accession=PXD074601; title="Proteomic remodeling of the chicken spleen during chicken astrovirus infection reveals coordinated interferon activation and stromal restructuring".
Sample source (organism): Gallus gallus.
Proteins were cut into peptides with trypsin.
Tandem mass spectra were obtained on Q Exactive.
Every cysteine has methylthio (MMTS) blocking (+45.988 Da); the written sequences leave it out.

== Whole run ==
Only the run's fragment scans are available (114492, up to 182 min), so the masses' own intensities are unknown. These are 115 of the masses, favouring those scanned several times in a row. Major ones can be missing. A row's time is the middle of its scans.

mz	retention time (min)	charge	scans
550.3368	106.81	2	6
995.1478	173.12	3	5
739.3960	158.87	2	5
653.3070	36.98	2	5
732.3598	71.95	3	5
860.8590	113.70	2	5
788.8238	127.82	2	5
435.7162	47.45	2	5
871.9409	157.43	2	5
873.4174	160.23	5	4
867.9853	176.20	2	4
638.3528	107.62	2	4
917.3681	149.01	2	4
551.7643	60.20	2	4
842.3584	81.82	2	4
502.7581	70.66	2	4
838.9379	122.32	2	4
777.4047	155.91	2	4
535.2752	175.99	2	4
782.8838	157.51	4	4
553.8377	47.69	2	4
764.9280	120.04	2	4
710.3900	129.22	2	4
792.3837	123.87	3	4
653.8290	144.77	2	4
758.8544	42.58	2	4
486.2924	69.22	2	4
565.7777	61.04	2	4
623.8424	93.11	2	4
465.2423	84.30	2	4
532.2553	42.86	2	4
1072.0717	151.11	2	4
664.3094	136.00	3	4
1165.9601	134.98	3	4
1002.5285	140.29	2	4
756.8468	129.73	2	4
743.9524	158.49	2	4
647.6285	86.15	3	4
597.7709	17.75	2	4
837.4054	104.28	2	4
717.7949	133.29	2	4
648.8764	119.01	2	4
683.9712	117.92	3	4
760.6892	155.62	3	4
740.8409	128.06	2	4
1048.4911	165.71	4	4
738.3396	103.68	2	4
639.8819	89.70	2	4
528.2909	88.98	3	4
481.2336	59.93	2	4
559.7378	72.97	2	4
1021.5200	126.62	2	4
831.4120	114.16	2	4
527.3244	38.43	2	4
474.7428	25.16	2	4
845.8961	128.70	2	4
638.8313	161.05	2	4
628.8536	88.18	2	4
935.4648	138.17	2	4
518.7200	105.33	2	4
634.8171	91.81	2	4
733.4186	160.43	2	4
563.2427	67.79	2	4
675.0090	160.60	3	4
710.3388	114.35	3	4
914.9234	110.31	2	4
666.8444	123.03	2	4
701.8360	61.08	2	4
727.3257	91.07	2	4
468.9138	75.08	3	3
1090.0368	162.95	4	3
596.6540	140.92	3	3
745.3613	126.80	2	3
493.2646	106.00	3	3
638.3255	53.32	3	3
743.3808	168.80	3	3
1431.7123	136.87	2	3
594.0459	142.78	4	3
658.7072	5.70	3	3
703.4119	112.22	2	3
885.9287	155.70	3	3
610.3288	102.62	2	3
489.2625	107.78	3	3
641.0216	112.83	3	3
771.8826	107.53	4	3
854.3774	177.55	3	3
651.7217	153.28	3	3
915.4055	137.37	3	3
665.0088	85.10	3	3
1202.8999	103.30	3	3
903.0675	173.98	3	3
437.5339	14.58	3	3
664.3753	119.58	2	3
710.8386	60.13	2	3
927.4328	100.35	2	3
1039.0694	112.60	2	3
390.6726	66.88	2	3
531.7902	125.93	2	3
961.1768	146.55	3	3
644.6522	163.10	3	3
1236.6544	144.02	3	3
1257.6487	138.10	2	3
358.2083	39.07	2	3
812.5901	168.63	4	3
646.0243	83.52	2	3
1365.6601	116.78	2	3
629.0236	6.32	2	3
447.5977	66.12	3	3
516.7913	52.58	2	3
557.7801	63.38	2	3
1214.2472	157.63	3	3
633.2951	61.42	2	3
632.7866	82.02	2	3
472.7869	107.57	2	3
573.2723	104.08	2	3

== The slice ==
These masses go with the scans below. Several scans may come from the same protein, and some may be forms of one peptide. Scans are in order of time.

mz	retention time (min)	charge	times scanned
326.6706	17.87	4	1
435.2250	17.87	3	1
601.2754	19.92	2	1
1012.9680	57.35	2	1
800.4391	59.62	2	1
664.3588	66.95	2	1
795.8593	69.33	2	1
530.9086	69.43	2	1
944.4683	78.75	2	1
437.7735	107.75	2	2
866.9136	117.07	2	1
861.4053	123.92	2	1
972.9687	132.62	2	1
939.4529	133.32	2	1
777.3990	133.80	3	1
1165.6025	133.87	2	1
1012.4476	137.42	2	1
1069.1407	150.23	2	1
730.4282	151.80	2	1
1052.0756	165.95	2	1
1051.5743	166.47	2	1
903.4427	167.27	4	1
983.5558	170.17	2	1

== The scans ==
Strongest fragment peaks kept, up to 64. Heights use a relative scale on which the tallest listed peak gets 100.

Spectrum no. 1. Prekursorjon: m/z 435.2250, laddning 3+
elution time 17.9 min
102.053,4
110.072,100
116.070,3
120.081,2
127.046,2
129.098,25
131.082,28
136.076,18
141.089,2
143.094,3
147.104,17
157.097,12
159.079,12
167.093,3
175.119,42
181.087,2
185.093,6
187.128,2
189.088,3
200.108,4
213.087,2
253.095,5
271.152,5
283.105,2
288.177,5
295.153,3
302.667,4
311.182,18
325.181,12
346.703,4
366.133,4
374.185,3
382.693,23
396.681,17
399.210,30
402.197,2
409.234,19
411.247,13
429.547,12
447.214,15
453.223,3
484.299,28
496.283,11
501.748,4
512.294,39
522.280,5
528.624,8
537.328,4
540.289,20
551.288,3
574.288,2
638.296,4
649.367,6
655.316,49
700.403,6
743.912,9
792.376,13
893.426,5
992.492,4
Leading candidate: RNQLHDEVHR (confidence 0.99)
Ion assignments: 110.072 = imm(H), 175.119 = y1, 200.108 = b3 2+, 253.095 = int HD, 271.152 = b2, 295.153 = y2-NH3, 325.181 = b5 2+, 374.185 = b6-NH3 2+, 382.693 = b6 2+, 399.210 = b3, 411.247 = y3, 429.547 = p-NH3 3+, 447.214 = b7 2+, 484.299 = a4, 512.294 = b4, 522.280 = y4-H2O, 540.289 = y4, 574.288 = y9 2+, 638.296 = y5-NH3, 655.316 = y5, 792.376 = y6, 893.426 = b7, 992.492 = b8

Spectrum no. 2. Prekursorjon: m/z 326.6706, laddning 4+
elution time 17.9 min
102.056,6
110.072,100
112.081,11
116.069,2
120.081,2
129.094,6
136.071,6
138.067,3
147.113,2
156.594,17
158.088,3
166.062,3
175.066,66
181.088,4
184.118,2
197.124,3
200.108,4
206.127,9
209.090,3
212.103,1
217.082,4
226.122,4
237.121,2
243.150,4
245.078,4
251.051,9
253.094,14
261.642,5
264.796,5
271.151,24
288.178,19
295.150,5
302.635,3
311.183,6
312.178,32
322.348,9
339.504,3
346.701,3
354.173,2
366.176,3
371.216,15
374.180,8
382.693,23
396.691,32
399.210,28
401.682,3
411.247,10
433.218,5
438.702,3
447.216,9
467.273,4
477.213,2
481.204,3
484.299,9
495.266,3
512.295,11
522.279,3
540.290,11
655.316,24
Same neutral mass as scan 1, in a different charge state and at about the same time. Shared peaks include that scan's b3, b3 2+, b4, b6 2+, b7 2+, y3, y4 and y5.
Leading candidate: RNQLHDEVHR (confidence 0.99)
Ion assignments: 102.056 = imm(E), 110.072 = imm(H), 156.594 = y2 2+, 200.108 = b3 2+, 206.127 = y3 2+, 217.082 = int DE-CO, 245.078 = int DE, 253.094 = int HD, 261.642 = y4-H2O 2+, 264.796 = y6 3+, 271.151 = b2, 295.150 = y2-NH3, 312.178 = y2, 366.176 = int LHD, 371.216 = a3, 374.180 = b6-NH3 2+, 382.693 = b6 2+, 396.691 = y6 2+, 399.210 = b3, 411.247 = y3, 438.702 = b7-NH3 2+, 447.216 = b7 2+, 481.204 = int HDEV, 484.299 = a4, 495.266 = b4-NH3, 512.295 = b4, 522.279 = y4-H2O, 540.290 = y4, 655.316 = y5

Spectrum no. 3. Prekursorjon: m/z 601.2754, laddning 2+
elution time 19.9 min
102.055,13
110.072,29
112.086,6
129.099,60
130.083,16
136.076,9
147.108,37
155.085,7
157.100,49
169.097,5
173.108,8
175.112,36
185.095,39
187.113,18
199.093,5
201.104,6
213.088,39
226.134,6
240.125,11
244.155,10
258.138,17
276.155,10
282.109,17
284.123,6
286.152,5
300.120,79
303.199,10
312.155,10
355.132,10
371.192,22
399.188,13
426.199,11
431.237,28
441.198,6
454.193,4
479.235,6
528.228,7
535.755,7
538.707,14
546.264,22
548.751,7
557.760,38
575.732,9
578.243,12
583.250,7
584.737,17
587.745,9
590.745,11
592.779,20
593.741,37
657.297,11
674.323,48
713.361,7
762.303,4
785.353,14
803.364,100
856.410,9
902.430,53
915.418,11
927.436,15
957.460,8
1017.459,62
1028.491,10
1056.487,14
Leading candidate: SPDVEQDQQR (confidence 0.99)
Ion assignments: 102.055 = imm(E), 112.086 = imm(R-NH3), 157.100 = a2, 185.095 = b2, 213.088 = int PD, 282.109 = b3-H2O, 286.152 = y2-NH3, 300.120 = b3, 312.155 = int PDV, 371.192 = a4, 399.188 = b4, 431.237 = y3, 441.198 = int PDVE, 528.228 = b5, 546.264 = y4, 548.751 = y9-H2O 2+, 557.760 = y9 2+, 657.297 = y5-NH3, 674.323 = y5, 785.353 = y6-H2O, 803.364 = y6, 902.430 = y7, 1017.459 = y8

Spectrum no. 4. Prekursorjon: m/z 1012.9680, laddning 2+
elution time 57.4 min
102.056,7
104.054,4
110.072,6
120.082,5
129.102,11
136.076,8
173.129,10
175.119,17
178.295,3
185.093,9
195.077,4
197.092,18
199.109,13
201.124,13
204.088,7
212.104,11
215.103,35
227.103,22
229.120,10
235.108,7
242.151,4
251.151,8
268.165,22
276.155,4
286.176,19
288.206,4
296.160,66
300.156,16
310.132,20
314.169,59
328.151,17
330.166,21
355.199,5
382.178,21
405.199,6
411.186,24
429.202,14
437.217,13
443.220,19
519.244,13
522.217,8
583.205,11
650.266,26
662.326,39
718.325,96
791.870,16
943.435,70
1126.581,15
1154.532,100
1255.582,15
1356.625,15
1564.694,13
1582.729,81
Leading candidate: [Acetyl]-ATVEPETTPNPQPSEEEK (confidence 0.99)
Ion assignments: 102.056 = imm(E), 129.102 = y1-H2O, 173.129 = int TV-CO, 185.093 = int PS, 197.092 = b2-H2O, 199.109 = int TP, 201.124 = int TV, 212.104 = int PN, 215.103 = b2, 227.103 = int EP, 229.120 = int VE, 276.155 = y2, 286.176 = a3, 296.160 = b3-H2O, 300.156 = int TTP, 314.169 = b3, 328.151 = int PET, 330.166 = int TVE, 405.199 = y3, 429.202 = int PETT, 437.217 = int PNPQ, 443.220 = b4, 718.325 = y6, 791.870 = y14 2+, 943.435 = y8, 1154.532 = y10, 1255.582 = y11, 1356.625 = y12, 1564.694 = y14-H2O, 1582.729 = y14

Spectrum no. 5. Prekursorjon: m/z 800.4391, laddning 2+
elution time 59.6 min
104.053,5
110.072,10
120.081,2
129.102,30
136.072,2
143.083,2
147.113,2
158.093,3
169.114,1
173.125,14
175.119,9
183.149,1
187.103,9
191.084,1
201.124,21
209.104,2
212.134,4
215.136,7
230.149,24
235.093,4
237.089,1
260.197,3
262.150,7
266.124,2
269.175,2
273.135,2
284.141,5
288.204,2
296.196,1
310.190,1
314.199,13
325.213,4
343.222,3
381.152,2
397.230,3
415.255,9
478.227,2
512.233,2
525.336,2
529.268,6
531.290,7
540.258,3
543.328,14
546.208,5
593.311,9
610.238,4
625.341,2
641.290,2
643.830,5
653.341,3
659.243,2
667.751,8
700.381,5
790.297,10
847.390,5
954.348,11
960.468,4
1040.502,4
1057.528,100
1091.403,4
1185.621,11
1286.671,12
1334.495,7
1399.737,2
Leading candidate: SLLTKPLNSDQVER (confidence 0.99)
Ion assignments: 158.093 = y1-NH3, 175.119 = y1, 201.124 = b2, 230.149 = int TK, 296.196 = b3-H2O, 415.255 = b4, 525.336 = b5-H2O, 529.268 = y9 2+, 531.290 = y4, 593.311 = y10 2+, 700.381 = y12 2+, 847.390 = y7, 960.468 = y8, 1040.502 = y9-NH3, 1057.528 = y9, 1185.621 = y10, 1286.671 = y11

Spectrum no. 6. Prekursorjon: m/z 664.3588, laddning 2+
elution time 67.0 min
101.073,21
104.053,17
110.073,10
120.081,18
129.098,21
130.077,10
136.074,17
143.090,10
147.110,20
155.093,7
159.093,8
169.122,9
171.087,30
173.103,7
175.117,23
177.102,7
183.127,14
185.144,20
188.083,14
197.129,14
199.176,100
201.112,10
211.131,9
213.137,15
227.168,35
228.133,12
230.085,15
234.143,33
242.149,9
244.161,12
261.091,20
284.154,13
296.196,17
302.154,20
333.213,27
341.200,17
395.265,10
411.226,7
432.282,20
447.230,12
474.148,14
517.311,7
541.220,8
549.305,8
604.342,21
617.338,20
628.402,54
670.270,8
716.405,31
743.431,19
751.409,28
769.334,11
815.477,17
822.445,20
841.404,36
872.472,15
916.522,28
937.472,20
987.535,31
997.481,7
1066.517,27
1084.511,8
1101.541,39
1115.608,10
Leading candidate: LLNDEDPVVVSK (confidence 0.99)
Ion assignments: 234.143 = y2, 333.213 = y3, 432.282 = y4, 628.402 = y6, 743.431 = y7, 872.472 = y8, 1084.511 = y10-NH3, 1101.541 = y10
Probably mixed in: MEEDAFSATAVR (2+), giving 175.117 = y1, 261.091 = b2, 517.311 = y5, 604.342 = y6, 751.409 = y7, 822.445 = y8, 937.472 = y9, 1066.517 = y10

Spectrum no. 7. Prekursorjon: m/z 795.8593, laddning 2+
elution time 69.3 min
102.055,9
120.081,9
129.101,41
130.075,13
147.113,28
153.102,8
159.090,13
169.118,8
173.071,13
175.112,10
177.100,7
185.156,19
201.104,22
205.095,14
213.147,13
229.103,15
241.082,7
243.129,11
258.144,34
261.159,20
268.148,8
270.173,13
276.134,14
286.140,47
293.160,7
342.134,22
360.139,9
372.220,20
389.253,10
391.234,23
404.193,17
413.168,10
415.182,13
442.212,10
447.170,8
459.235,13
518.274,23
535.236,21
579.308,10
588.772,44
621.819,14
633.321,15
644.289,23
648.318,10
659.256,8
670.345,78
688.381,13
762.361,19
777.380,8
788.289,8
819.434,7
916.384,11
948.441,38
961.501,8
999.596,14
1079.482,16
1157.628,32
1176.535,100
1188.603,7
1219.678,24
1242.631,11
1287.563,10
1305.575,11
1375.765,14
Leading candidate: DGIEPMWEDEKNK (confidence 0.99)
Ion assignments: 102.055 = imm(E), 129.101 = y1-H2O, 147.113 = y1, 159.090 = imm(W), 258.144 = a3, 261.159 = y2, 286.140 = b3, 372.220 = y3-NH3, 389.253 = y3, 415.182 = b4, 447.170 = int MWE, 588.772 = y9 2+, 633.321 = y5, 644.289 = y10-H2O 2+, 762.361 = y6, 788.289 = int PMWEDE, 948.441 = y7, 1079.482 = y8, 1176.535 = y9, 1287.563 = y10-H2O, 1305.575 = y10

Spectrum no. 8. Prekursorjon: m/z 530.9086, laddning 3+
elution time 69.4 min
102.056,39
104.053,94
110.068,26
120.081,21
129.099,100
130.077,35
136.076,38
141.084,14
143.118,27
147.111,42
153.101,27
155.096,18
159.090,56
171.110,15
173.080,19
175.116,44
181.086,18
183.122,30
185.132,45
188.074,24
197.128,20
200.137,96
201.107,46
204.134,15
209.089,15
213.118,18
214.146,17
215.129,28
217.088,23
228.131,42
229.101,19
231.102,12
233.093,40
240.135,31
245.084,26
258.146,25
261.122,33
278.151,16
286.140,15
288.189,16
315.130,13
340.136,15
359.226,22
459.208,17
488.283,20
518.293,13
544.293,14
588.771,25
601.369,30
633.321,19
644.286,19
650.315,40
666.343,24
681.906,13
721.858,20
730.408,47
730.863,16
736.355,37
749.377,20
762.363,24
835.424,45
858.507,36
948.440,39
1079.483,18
The same neutral mass as scan 7, at another charge and at about the same time. Shared peaks include that scan's b3, y1, y5, y6, y7, y8 and y9 2+.
Leading candidate: DGIEPMWEDEKNK (confidence 0.99)
Ion assignments: 102.056 = imm(E), 104.053 = imm(M), 147.111 = y1, 159.090 = imm(W), 258.146 = a3, 286.140 = b3, 518.293 = y4, 588.771 = y9 2+, 633.321 = y5, 644.286 = y10-H2O 2+, 762.363 = y6, 948.440 = y7, 1079.483 = y8
Probably mixed in: MEDETQKELEALR (3+), giving 488.283 = y4, 601.369 = y5, 730.408 = y6, 858.507 = y7

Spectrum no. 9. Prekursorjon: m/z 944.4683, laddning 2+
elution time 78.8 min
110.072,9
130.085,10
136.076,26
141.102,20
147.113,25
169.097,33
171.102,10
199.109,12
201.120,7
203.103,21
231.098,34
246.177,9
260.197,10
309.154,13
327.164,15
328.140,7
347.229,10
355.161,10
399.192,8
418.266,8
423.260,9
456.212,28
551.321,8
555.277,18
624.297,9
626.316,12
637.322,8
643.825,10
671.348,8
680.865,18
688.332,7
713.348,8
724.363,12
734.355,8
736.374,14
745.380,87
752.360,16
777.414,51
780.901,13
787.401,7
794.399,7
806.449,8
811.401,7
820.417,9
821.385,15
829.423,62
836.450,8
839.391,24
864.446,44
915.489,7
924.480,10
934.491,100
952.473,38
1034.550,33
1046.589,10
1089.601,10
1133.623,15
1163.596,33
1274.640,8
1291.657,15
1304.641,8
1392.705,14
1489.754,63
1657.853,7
Leading candidate: TEPAPTQEVASPEQYIK (confidence 0.99)
Ion assignments: 130.085 = y1-NH3, 136.076 = imm(Y), 141.102 = int PA-CO, 147.113 = y1, 169.097 = int PA, 199.109 = int PT, 203.103 = a2, 231.098 = b2, 260.197 = y2, 355.161 = int PEQ, 399.192 = b4, 423.260 = y3, 456.212 = int PTQE, 551.321 = y4, 555.277 = int PTQEV, 624.297 = int PAPTQE, 626.316 = int PTQEVA, 637.322 = y11-H2O 2+, 736.374 = y13-H2O 2+, 745.380 = y13 2+, 777.414 = y6, 780.901 = y14 2+, 820.417 = y15-H2O 2+, 829.423 = y15 2+, 864.446 = y7, 1034.550 = y9, 1163.596 = y10, 1291.657 = y11, 1392.705 = y12, 1489.754 = y13, 1657.853 = y15
Probably mixed in: LSLEGDHSLPPSAYATVK (2+), giving 347.229 = y3, 418.266 = y4, 752.360 = b7, 836.450 = y8, 839.391 = b8, 952.473 = b9, 1046.589 = y10, 1133.623 = y11, 1304.641 = b13

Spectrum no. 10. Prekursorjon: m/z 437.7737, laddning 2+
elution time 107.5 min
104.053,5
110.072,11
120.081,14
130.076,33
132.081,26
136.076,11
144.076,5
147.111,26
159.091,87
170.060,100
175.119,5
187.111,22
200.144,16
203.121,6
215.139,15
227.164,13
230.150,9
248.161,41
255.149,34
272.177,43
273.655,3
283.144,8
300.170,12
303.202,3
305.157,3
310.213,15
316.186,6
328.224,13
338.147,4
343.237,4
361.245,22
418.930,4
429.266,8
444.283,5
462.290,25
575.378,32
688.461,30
Leading candidate: WLITLTK (confidence 0.99)
Ion assignments: 147.111 = y1, 159.091 = imm(W), 215.139 = int IT, 230.150 = y2-H2O, 248.161 = y2, 272.177 = a2, 300.170 = b2, 310.213 = int LIT-H2O, 316.186 = int TLT, 328.224 = int LIT, 343.237 = y3-H2O, 361.245 = y3, 429.266 = p-NH3 2+, 444.283 = y4-H2O, 462.290 = y4, 575.378 = y5, 688.461 = y6

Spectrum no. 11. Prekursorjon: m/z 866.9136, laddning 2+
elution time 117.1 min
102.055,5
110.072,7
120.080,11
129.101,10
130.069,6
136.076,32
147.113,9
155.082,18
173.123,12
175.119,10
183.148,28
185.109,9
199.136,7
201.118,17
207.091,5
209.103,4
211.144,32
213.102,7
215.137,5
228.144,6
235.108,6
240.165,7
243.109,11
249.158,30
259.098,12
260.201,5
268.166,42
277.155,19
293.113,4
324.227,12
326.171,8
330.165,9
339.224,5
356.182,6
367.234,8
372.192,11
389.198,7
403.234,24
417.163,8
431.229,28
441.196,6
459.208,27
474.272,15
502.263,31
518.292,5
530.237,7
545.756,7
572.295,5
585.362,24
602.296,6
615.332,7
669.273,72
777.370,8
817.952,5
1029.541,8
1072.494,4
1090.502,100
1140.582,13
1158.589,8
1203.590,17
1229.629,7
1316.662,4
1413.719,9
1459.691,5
Leading candidate: CGLPILPSEGSDETIR (confidence 0.90)
Ion assignments: 102.055 = imm(E), 175.119 = y1, 268.166 = int GLP, 324.227 = int LPI, 417.163 = b4, 459.208 = int DETI, 518.292 = y4, 530.237 = b5, 545.756 = y10 2+, 602.296 = y11 2+, 777.370 = y7, 1072.494 = y10-H2O, 1090.502 = y10, 1203.590 = y11, 1316.662 = y12, 1413.719 = y13

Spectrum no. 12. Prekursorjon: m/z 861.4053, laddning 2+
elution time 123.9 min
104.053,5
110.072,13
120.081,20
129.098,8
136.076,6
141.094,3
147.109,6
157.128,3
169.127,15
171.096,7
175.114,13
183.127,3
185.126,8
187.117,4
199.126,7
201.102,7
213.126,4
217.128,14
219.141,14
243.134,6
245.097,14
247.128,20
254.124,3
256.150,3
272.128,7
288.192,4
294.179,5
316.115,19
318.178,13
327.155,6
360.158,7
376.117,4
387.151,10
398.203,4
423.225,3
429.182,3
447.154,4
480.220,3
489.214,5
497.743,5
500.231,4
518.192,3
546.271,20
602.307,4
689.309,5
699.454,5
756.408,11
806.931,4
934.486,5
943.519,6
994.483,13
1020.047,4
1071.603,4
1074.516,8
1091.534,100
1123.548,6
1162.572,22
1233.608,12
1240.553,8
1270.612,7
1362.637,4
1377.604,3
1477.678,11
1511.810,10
Leading candidate: LMDEAAPPMYIWER (confidence 0.90)
Ion assignments: 104.053 = imm(M), 136.076 = imm(Y), 316.115 = int DEA, 360.158 = b3, 376.117 = int MDE, 387.151 = int DEAA, 447.154 = int MDEA, 489.214 = int PPMY, 497.743 = y7 2+, 546.271 = y8 2+, 994.483 = y7, 1074.516 = y8-NH3, 1091.534 = y8, 1162.572 = y9, 1233.608 = y10, 1477.678 = y12

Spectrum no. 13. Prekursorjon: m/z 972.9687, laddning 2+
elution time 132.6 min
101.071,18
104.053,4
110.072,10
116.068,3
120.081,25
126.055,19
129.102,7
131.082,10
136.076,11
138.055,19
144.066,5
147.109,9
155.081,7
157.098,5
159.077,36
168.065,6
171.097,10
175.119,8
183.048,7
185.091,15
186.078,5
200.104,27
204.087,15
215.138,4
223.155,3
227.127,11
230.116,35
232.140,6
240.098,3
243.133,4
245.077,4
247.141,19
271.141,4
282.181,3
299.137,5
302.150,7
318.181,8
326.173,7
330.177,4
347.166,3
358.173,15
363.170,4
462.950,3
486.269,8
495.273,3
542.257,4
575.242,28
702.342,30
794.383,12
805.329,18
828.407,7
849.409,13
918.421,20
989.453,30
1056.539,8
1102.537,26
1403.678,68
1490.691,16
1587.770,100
Leading candidate: SAAQPSPGFLALTEPCGPR (confidence 0.99)
Ion assignments: 101.071 = imm(Q), 120.081 = imm(F), 131.082 = a2, 155.081 = int PG, 157.098 = int PS-CO, 159.077 = b2, 175.119 = y1, 185.091 = int PS, 200.104 = int AQ, 215.138 = int LT, 230.116 = b3, 271.141 = int AAQ, 302.150 = int PGF, 318.181 = int GFL, 330.177 = a4, 358.173 = b4, 486.269 = int PGFLA, 542.257 = b6, 575.242 = y5, 702.342 = y13 2+, 794.383 = y15 2+, 805.329 = y7, 849.409 = y16-H2O 2+, 918.421 = y8, 989.453 = y9, 1102.537 = y10, 1403.678 = y13, 1587.770 = y15

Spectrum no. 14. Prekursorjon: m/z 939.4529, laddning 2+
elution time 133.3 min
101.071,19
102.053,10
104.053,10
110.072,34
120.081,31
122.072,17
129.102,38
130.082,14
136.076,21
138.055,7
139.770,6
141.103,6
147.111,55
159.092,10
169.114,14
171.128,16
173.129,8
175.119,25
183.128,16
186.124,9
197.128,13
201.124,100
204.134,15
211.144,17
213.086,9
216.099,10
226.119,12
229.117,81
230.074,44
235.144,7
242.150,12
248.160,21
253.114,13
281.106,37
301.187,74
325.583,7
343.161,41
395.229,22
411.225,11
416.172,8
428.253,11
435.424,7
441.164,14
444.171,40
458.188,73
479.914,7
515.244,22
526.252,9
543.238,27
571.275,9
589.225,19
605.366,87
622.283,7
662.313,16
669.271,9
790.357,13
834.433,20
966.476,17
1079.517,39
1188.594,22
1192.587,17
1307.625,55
Leading candidate: DINDIDINMNDPLFTK (confidence 0.99)
Ion assignments: 104.053 = imm(M), 120.081 = imm(F), 129.102 = y1-H2O, 147.111 = y1, 201.124 = a2, 211.144 = int PL, 213.086 = int DP, 229.117 = b2, 248.160 = y2, 343.161 = b3, 395.229 = y3, 441.164 = b4-NH3, 458.188 = b4, 571.275 = b5, 605.366 = y5, 669.271 = b6-NH3, 834.433 = y7, 1079.517 = y9, 1192.587 = y10, 1307.625 = y11

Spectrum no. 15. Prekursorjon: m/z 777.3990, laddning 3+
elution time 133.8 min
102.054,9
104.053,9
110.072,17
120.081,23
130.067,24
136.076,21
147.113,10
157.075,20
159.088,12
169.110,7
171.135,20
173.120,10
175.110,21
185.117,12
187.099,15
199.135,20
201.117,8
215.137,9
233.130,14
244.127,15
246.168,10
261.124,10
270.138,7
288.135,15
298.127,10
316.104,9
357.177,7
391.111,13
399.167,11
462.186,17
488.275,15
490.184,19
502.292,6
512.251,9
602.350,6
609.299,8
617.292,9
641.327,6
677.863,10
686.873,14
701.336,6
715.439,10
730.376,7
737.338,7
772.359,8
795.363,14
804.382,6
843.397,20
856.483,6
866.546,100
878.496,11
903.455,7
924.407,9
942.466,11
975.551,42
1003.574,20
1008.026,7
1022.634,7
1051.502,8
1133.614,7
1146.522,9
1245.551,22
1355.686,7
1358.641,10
Leading candidate: EWTLMLHGTQSAPYIDQIVK (confidence 0.90)
Ion assignments: 102.054 = a1, 104.053 = imm(M), 110.072 = imm(H), 136.076 = imm(Y), 147.113 = y1, 288.135 = a2, 357.177 = int IDQ, 399.167 = b3-H2O, 488.275 = y8 2+, 512.251 = b4-H2O, 602.350 = y5, 617.292 = int PYIDQ, 715.439 = y6, 730.376 = int PYIDQI, 878.496 = y7, 975.551 = y8, 1008.026 = y18 2+, 1051.502 = b9-H2O, 1133.614 = y10

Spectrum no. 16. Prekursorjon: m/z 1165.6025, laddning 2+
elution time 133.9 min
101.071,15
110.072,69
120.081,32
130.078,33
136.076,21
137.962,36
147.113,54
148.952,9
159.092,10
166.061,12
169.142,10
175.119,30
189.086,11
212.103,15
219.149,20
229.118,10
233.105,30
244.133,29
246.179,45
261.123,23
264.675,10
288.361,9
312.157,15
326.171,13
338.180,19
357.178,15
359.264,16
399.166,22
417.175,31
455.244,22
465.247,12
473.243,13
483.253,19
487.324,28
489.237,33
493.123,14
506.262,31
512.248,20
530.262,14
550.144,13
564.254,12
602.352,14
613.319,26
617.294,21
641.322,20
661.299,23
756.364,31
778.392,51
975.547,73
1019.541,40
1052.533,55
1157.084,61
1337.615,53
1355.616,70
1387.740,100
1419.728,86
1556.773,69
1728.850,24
The same neutral mass as scan 15, in a different charge state and at about the same time. The peaks in common include scan 15's y1, y5 and y8.
Leading candidate: EWTLMLHGTQSAPYIDQIVK (confidence 0.90)
Ion assignments: 101.071 = imm(Q), 110.072 = imm(H), 136.076 = imm(Y), 147.113 = y1, 159.092 = imm(W), 229.118 = int ID, 246.179 = y2, 261.123 = int PY, 357.178 = int IDQ, 359.264 = y3, 399.166 = b3-H2O, 417.175 = b3, 487.324 = y4, 512.248 = b4-H2O, 530.262 = b4, 602.352 = y5, 617.294 = int PYIDQ, 661.299 = b5, 756.364 = b6-H2O, 975.547 = y8, 1157.084 = p-NH3 2+, 1337.615 = b12-H2O, 1355.616 = b12, 1419.728 = y13, 1728.850 = b15

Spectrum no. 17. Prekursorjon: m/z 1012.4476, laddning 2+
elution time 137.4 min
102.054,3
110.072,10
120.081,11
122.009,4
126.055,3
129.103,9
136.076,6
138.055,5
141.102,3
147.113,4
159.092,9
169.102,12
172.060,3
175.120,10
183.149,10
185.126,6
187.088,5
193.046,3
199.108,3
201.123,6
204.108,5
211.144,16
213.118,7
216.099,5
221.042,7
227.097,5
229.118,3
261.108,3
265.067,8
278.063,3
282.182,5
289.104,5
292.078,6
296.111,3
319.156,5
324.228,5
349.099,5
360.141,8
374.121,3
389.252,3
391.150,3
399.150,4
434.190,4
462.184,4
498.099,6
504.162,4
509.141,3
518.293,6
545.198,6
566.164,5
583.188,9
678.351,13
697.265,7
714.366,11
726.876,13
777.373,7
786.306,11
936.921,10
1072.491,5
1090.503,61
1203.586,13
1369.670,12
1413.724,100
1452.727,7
Relative to scan 11, this peptide measures about 291.07 Da heavier. Recurring here: scan 11's y1, y4, y7, y10, y11 and y13.
Leading candidate: CAACGLPILPSEGSDETIR (confidence 0.98)
Ion assignments: 102.054 = imm(E), 122.009 = a1, 175.120 = y1, 183.149 = int LP-CO, 193.046 = a2, 211.144 = int LP, 221.042 = b2, 278.063 = int ACG, 292.078 = b3, 324.228 = int LPI, 349.099 = int AACG, 389.252 = y3, 391.150 = int ACGL, 498.099 = b5, 518.293 = y4, 777.373 = y7, 1072.491 = y10-H2O, 1090.503 = y10, 1203.586 = y11, 1413.724 = y13

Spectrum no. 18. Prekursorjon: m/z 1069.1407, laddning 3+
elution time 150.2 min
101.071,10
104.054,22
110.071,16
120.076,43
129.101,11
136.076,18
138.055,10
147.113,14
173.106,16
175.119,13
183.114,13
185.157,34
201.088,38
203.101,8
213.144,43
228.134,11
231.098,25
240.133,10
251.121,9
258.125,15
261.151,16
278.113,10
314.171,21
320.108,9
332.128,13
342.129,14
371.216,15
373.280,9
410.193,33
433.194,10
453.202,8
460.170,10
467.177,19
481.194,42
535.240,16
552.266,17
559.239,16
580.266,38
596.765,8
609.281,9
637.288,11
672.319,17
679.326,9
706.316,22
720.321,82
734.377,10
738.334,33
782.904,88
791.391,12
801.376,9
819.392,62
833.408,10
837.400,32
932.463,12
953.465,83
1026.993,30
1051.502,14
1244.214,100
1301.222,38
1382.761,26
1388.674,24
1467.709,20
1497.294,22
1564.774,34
Leading candidate: EAMFDDDAEQFPDEPPMDHSDLVAELLK picked at isotope +1 (confidence 0.90)
Ion assignments: 101.071 = imm(Q), 104.054 = imm(M), 110.071 = imm(H), 129.101 = y1-H2O, 147.113 = y1, 201.088 = b2, 314.171 = int AEL, 332.128 = b3, 342.129 = int PDE, 373.280 = y3, 734.377 = y13 2+, 782.904 = y14 2+, 953.465 = y17 2+, 1026.993 = y18 2+

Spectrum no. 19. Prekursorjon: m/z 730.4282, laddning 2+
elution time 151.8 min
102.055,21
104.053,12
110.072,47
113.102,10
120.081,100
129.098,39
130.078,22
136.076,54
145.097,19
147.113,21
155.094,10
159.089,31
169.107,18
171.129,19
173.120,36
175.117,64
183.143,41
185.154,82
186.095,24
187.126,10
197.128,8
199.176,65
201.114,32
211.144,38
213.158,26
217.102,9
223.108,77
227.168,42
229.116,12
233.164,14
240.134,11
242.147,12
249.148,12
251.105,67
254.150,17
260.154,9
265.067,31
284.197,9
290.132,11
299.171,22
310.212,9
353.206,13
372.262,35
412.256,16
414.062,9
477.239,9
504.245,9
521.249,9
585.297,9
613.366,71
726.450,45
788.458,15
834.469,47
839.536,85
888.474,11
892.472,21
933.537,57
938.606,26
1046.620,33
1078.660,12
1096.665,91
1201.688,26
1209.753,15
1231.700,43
Leading candidate: SYIGTVLLPLIDR (confidence 0.99)
Ion assignments: 136.076 = imm(Y), 175.117 = y1, 223.108 = a2, 251.105 = b2, 504.245 = b5-H2O, 613.366 = y5, 726.450 = y6, 839.536 = y7, 938.606 = y8, 1078.660 = y10-H2O, 1096.665 = y10, 1209.753 = y11

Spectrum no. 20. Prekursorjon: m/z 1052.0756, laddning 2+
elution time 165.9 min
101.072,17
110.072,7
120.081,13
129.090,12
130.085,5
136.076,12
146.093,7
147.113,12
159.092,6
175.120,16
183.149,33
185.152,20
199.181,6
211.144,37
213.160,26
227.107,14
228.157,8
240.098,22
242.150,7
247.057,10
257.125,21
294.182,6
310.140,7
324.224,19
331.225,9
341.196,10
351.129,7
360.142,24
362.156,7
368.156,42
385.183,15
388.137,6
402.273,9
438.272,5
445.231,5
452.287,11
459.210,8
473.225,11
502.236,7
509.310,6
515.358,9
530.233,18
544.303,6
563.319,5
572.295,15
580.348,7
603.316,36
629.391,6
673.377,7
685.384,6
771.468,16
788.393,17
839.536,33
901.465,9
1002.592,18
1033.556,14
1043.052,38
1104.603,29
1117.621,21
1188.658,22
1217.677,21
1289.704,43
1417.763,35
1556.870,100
Leading candidate: VLCPIIQTADYPINLAAIK picked at isotope +1 (confidence 0.99)
Ion assignments: 101.072 = imm(Q), 130.085 = y1-NH3, 136.076 = imm(Y), 147.113 = y1, 213.160 = b2, 360.142 = int LCP, 362.156 = b3, 402.273 = y4, 438.272 = int PINL, 452.287 = int PIIQ, 459.210 = b4, 473.225 = int LCPI, 509.310 = int PINLA, 515.358 = y5, 544.303 = a5, 572.295 = b5, 580.348 = int PINLAA, 629.391 = y6, 685.384 = b6, 839.536 = y8, 1002.592 = y9, 1043.052 = p-NH3 2+, 1117.621 = y10, 1188.658 = y11, 1289.704 = y12, 1417.763 = y13

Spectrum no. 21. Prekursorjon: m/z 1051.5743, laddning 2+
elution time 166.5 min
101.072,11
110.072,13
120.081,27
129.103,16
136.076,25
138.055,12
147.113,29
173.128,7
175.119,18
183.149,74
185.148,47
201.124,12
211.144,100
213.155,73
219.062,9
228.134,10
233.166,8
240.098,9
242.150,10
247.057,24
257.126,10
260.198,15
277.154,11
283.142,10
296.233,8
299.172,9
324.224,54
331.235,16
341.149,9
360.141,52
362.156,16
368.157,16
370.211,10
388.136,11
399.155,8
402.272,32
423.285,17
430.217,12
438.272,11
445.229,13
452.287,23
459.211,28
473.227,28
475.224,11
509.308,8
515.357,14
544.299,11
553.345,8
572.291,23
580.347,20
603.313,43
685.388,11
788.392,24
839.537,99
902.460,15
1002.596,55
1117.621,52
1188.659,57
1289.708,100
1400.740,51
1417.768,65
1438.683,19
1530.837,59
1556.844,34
Leading candidate: VLCPIIQTADYPINLAAIK (confidence 0.99)
Ion assignments: 101.072 = imm(Q), 129.103 = y1-H2O, 136.076 = imm(Y), 147.113 = y1, 183.149 = int PI-CO, 211.144 = int PI, 219.062 = int CP-CO, 228.134 = int IN, 242.150 = int IQ, 247.057 = int CP, 260.198 = y2, 299.172 = int NLA, 331.235 = y3, 360.141 = int LCP, 362.156 = b3, 370.211 = int NLAA, 402.272 = y4, 438.272 = int PINL, 452.287 = int PIIQ, 459.211 = b4, 473.227 = int LCPI, 509.308 = int PINLA, 515.357 = y5, 544.299 = a5, 572.291 = b5, 580.347 = int PINLAA, 685.388 = b6, 839.537 = y8, 1002.596 = y9, 1117.621 = y10, 1188.659 = y11, 1289.708 = y12, 1400.740 = y13-NH3, 1417.768 = y13, 1530.837 = y14

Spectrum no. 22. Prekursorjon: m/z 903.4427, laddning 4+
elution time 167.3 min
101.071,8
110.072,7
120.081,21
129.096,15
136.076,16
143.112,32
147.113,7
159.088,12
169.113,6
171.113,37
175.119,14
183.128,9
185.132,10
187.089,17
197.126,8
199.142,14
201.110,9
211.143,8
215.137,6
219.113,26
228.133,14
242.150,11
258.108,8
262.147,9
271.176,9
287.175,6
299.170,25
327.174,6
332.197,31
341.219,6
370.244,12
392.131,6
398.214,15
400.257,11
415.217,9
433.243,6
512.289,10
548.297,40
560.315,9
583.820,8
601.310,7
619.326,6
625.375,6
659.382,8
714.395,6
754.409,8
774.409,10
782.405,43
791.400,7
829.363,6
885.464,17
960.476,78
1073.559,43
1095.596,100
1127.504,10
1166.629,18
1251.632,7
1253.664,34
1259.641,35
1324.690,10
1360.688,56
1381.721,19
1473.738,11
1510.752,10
Leading candidate: VAAGVLCELAQDKEAADAIDAEGASAPLMELLHSR (confidence 0.90)
Ion assignments: 101.071 = imm(Q), 110.072 = imm(H), 171.113 = b2, 175.119 = y1, 228.133 = int AGV, 242.150 = b3, 258.108 = int AAD, 262.147 = y2, 271.176 = a4, 299.170 = b4, 341.219 = int AGVL, 392.131 = int LCE, 512.289 = y4, 548.297 = y9 2+, 583.820 = y10 2+, 625.375 = y5, 754.409 = y6, 782.405 = y15-H2O 2+, 791.400 = y15 2+, 885.464 = y7, 1095.596 = y9, 1166.629 = y10, 1253.664 = y11, 1324.690 = y12, 1381.721 = y13, 1510.752 = y14
Probably mixed in: FALITWIGEDVSGLQR (2+), giving 219.113 = b2, 332.197 = b3, 560.315 = y5, 659.382 = y6, 774.409 = y7, 960.476 = y9, 1073.559 = y10, 1259.641 = y11, 1360.688 = y12

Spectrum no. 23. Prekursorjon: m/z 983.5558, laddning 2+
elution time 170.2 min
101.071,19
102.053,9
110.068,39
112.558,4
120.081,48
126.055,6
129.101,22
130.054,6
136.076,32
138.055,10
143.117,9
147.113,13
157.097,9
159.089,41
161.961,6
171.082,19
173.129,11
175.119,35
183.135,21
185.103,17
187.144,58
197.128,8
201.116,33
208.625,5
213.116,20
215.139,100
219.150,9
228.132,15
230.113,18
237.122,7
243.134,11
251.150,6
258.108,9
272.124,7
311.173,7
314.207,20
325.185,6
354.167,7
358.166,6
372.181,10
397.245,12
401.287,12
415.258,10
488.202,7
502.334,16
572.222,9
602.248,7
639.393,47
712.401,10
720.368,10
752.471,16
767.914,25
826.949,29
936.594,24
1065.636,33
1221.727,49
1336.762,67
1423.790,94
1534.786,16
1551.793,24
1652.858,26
Leading candidate: TLVTQSN[Deamidated]GVEALIHTILR (confidence 0.99)
Ion assignments: 101.071 = imm(Q), 129.101 = int GV-CO, 157.097 = int GV, 175.119 = y1, 187.144 = a2, 197.128 = b2-H2O, 215.139 = b2, 230.113 = int TQ, 251.150 = int IH, 272.124 = int N[Deamidated]GV, 314.207 = b3, 397.245 = b4-H2O, 401.287 = y3, 415.258 = b4, 502.334 = y4, 639.393 = y5, 712.401 = y13 2+, 752.471 = y6, 767.914 = y14-NH3 2+, 826.949 = y15 2+, 936.594 = y8, 1065.636 = y9, 1221.727 = y11, 1336.762 = y12, 1423.790 = y13

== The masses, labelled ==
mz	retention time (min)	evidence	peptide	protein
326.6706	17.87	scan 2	RNQLHDEVHR	PCSK2
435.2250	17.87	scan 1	RNQLHDEVHR	PCSK2
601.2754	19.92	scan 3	SPDVEQDQQR	CLASP2
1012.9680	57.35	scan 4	[Acetyl]-ATVEPETTPNPQPSEEEK	a variant or close relative of EIF4E
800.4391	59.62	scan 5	SLLTKPLNSDQVER	FAM98B
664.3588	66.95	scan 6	LLNDEDPVVVSK	JUP
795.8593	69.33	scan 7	DGIEPMWEDEKNK	EIF4E
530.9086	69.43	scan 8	DGIEPMWEDEKNK	EIF4E
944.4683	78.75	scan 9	TEPAPTQEVASPEQYIK	EIF4E
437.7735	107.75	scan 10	WLITLTK	EIF4E
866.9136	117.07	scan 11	CGLPILPSEGSDETIR	LIMD1
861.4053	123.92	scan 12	LMDEAAPPMYIWER	CLASP2
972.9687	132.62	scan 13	SAAQPSPGFLALTEPCGPR	LIMD1
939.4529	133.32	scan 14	DINDIDINMNDPLFTK	PCSK2
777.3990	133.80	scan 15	EWTLMLHGTQSAPYIDQIVK	PCSK2
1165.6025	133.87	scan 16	EWTLMLHGTQSAPYIDQIVK	PCSK2
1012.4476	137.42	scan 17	CAACGLPILPSEGSDETIR	LIMD1
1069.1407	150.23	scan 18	EAMFDDDAEQFPDEPPMDHSDLVAELLK picked at isotope +1	CLASP2
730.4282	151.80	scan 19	SYIGTVLLPLIDR	CLASP2
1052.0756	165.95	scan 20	VLCPIIQTADYPINLAAIK picked at isotope +1	CLASP2
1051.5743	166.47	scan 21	VLCPIIQTADYPINLAAIK	CLASP2
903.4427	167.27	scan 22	VAAGVLCELAQDKEAADAIDAEGASAPLMELLHSR	JUP
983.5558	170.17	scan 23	TLVTQSN[Deamidated]GVEALIHTILR	JUP

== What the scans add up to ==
- Scans 1, 2, 14, 15 and 16: 3 peptides of Neuroendocrine convertase 2 (PCSK2, A0A8V0ZB97). These scans cover residues 126-141, 432-441 and 599-618 of its 651 residues.
- Scans 3, 12, 18, 19, 20 and 21: 5 peptides of Cytoplasmic linker associated protein 2 (CLASP2, A0A8V0Z5A1). These scans cover residues 38-47, 87-99, 118-131, 1293-1320 and 1437-1455 of its 1549 residues.
- Scans 4, 7, 8, 9 and 10: 4 peptides of Eukaryotic translation initiation factor 4E (EIF4E, A0A8V0XMZ0) or of its close relatives.
- Scans 6, 22 and 23: 3 peptides of Junction plakoglobin (JUP, A0A8V0ZIZ1). These scans cover residues 151-162, 428-445 and 604-638 of its 807 residues.
- Scans 11, 13 and 17: 3 peptides of LIM domain-containing protein 1 (LIMD1, A0A8V0Z1D9). These scans cover residues 203-221 and 496-514 of its 575 residues.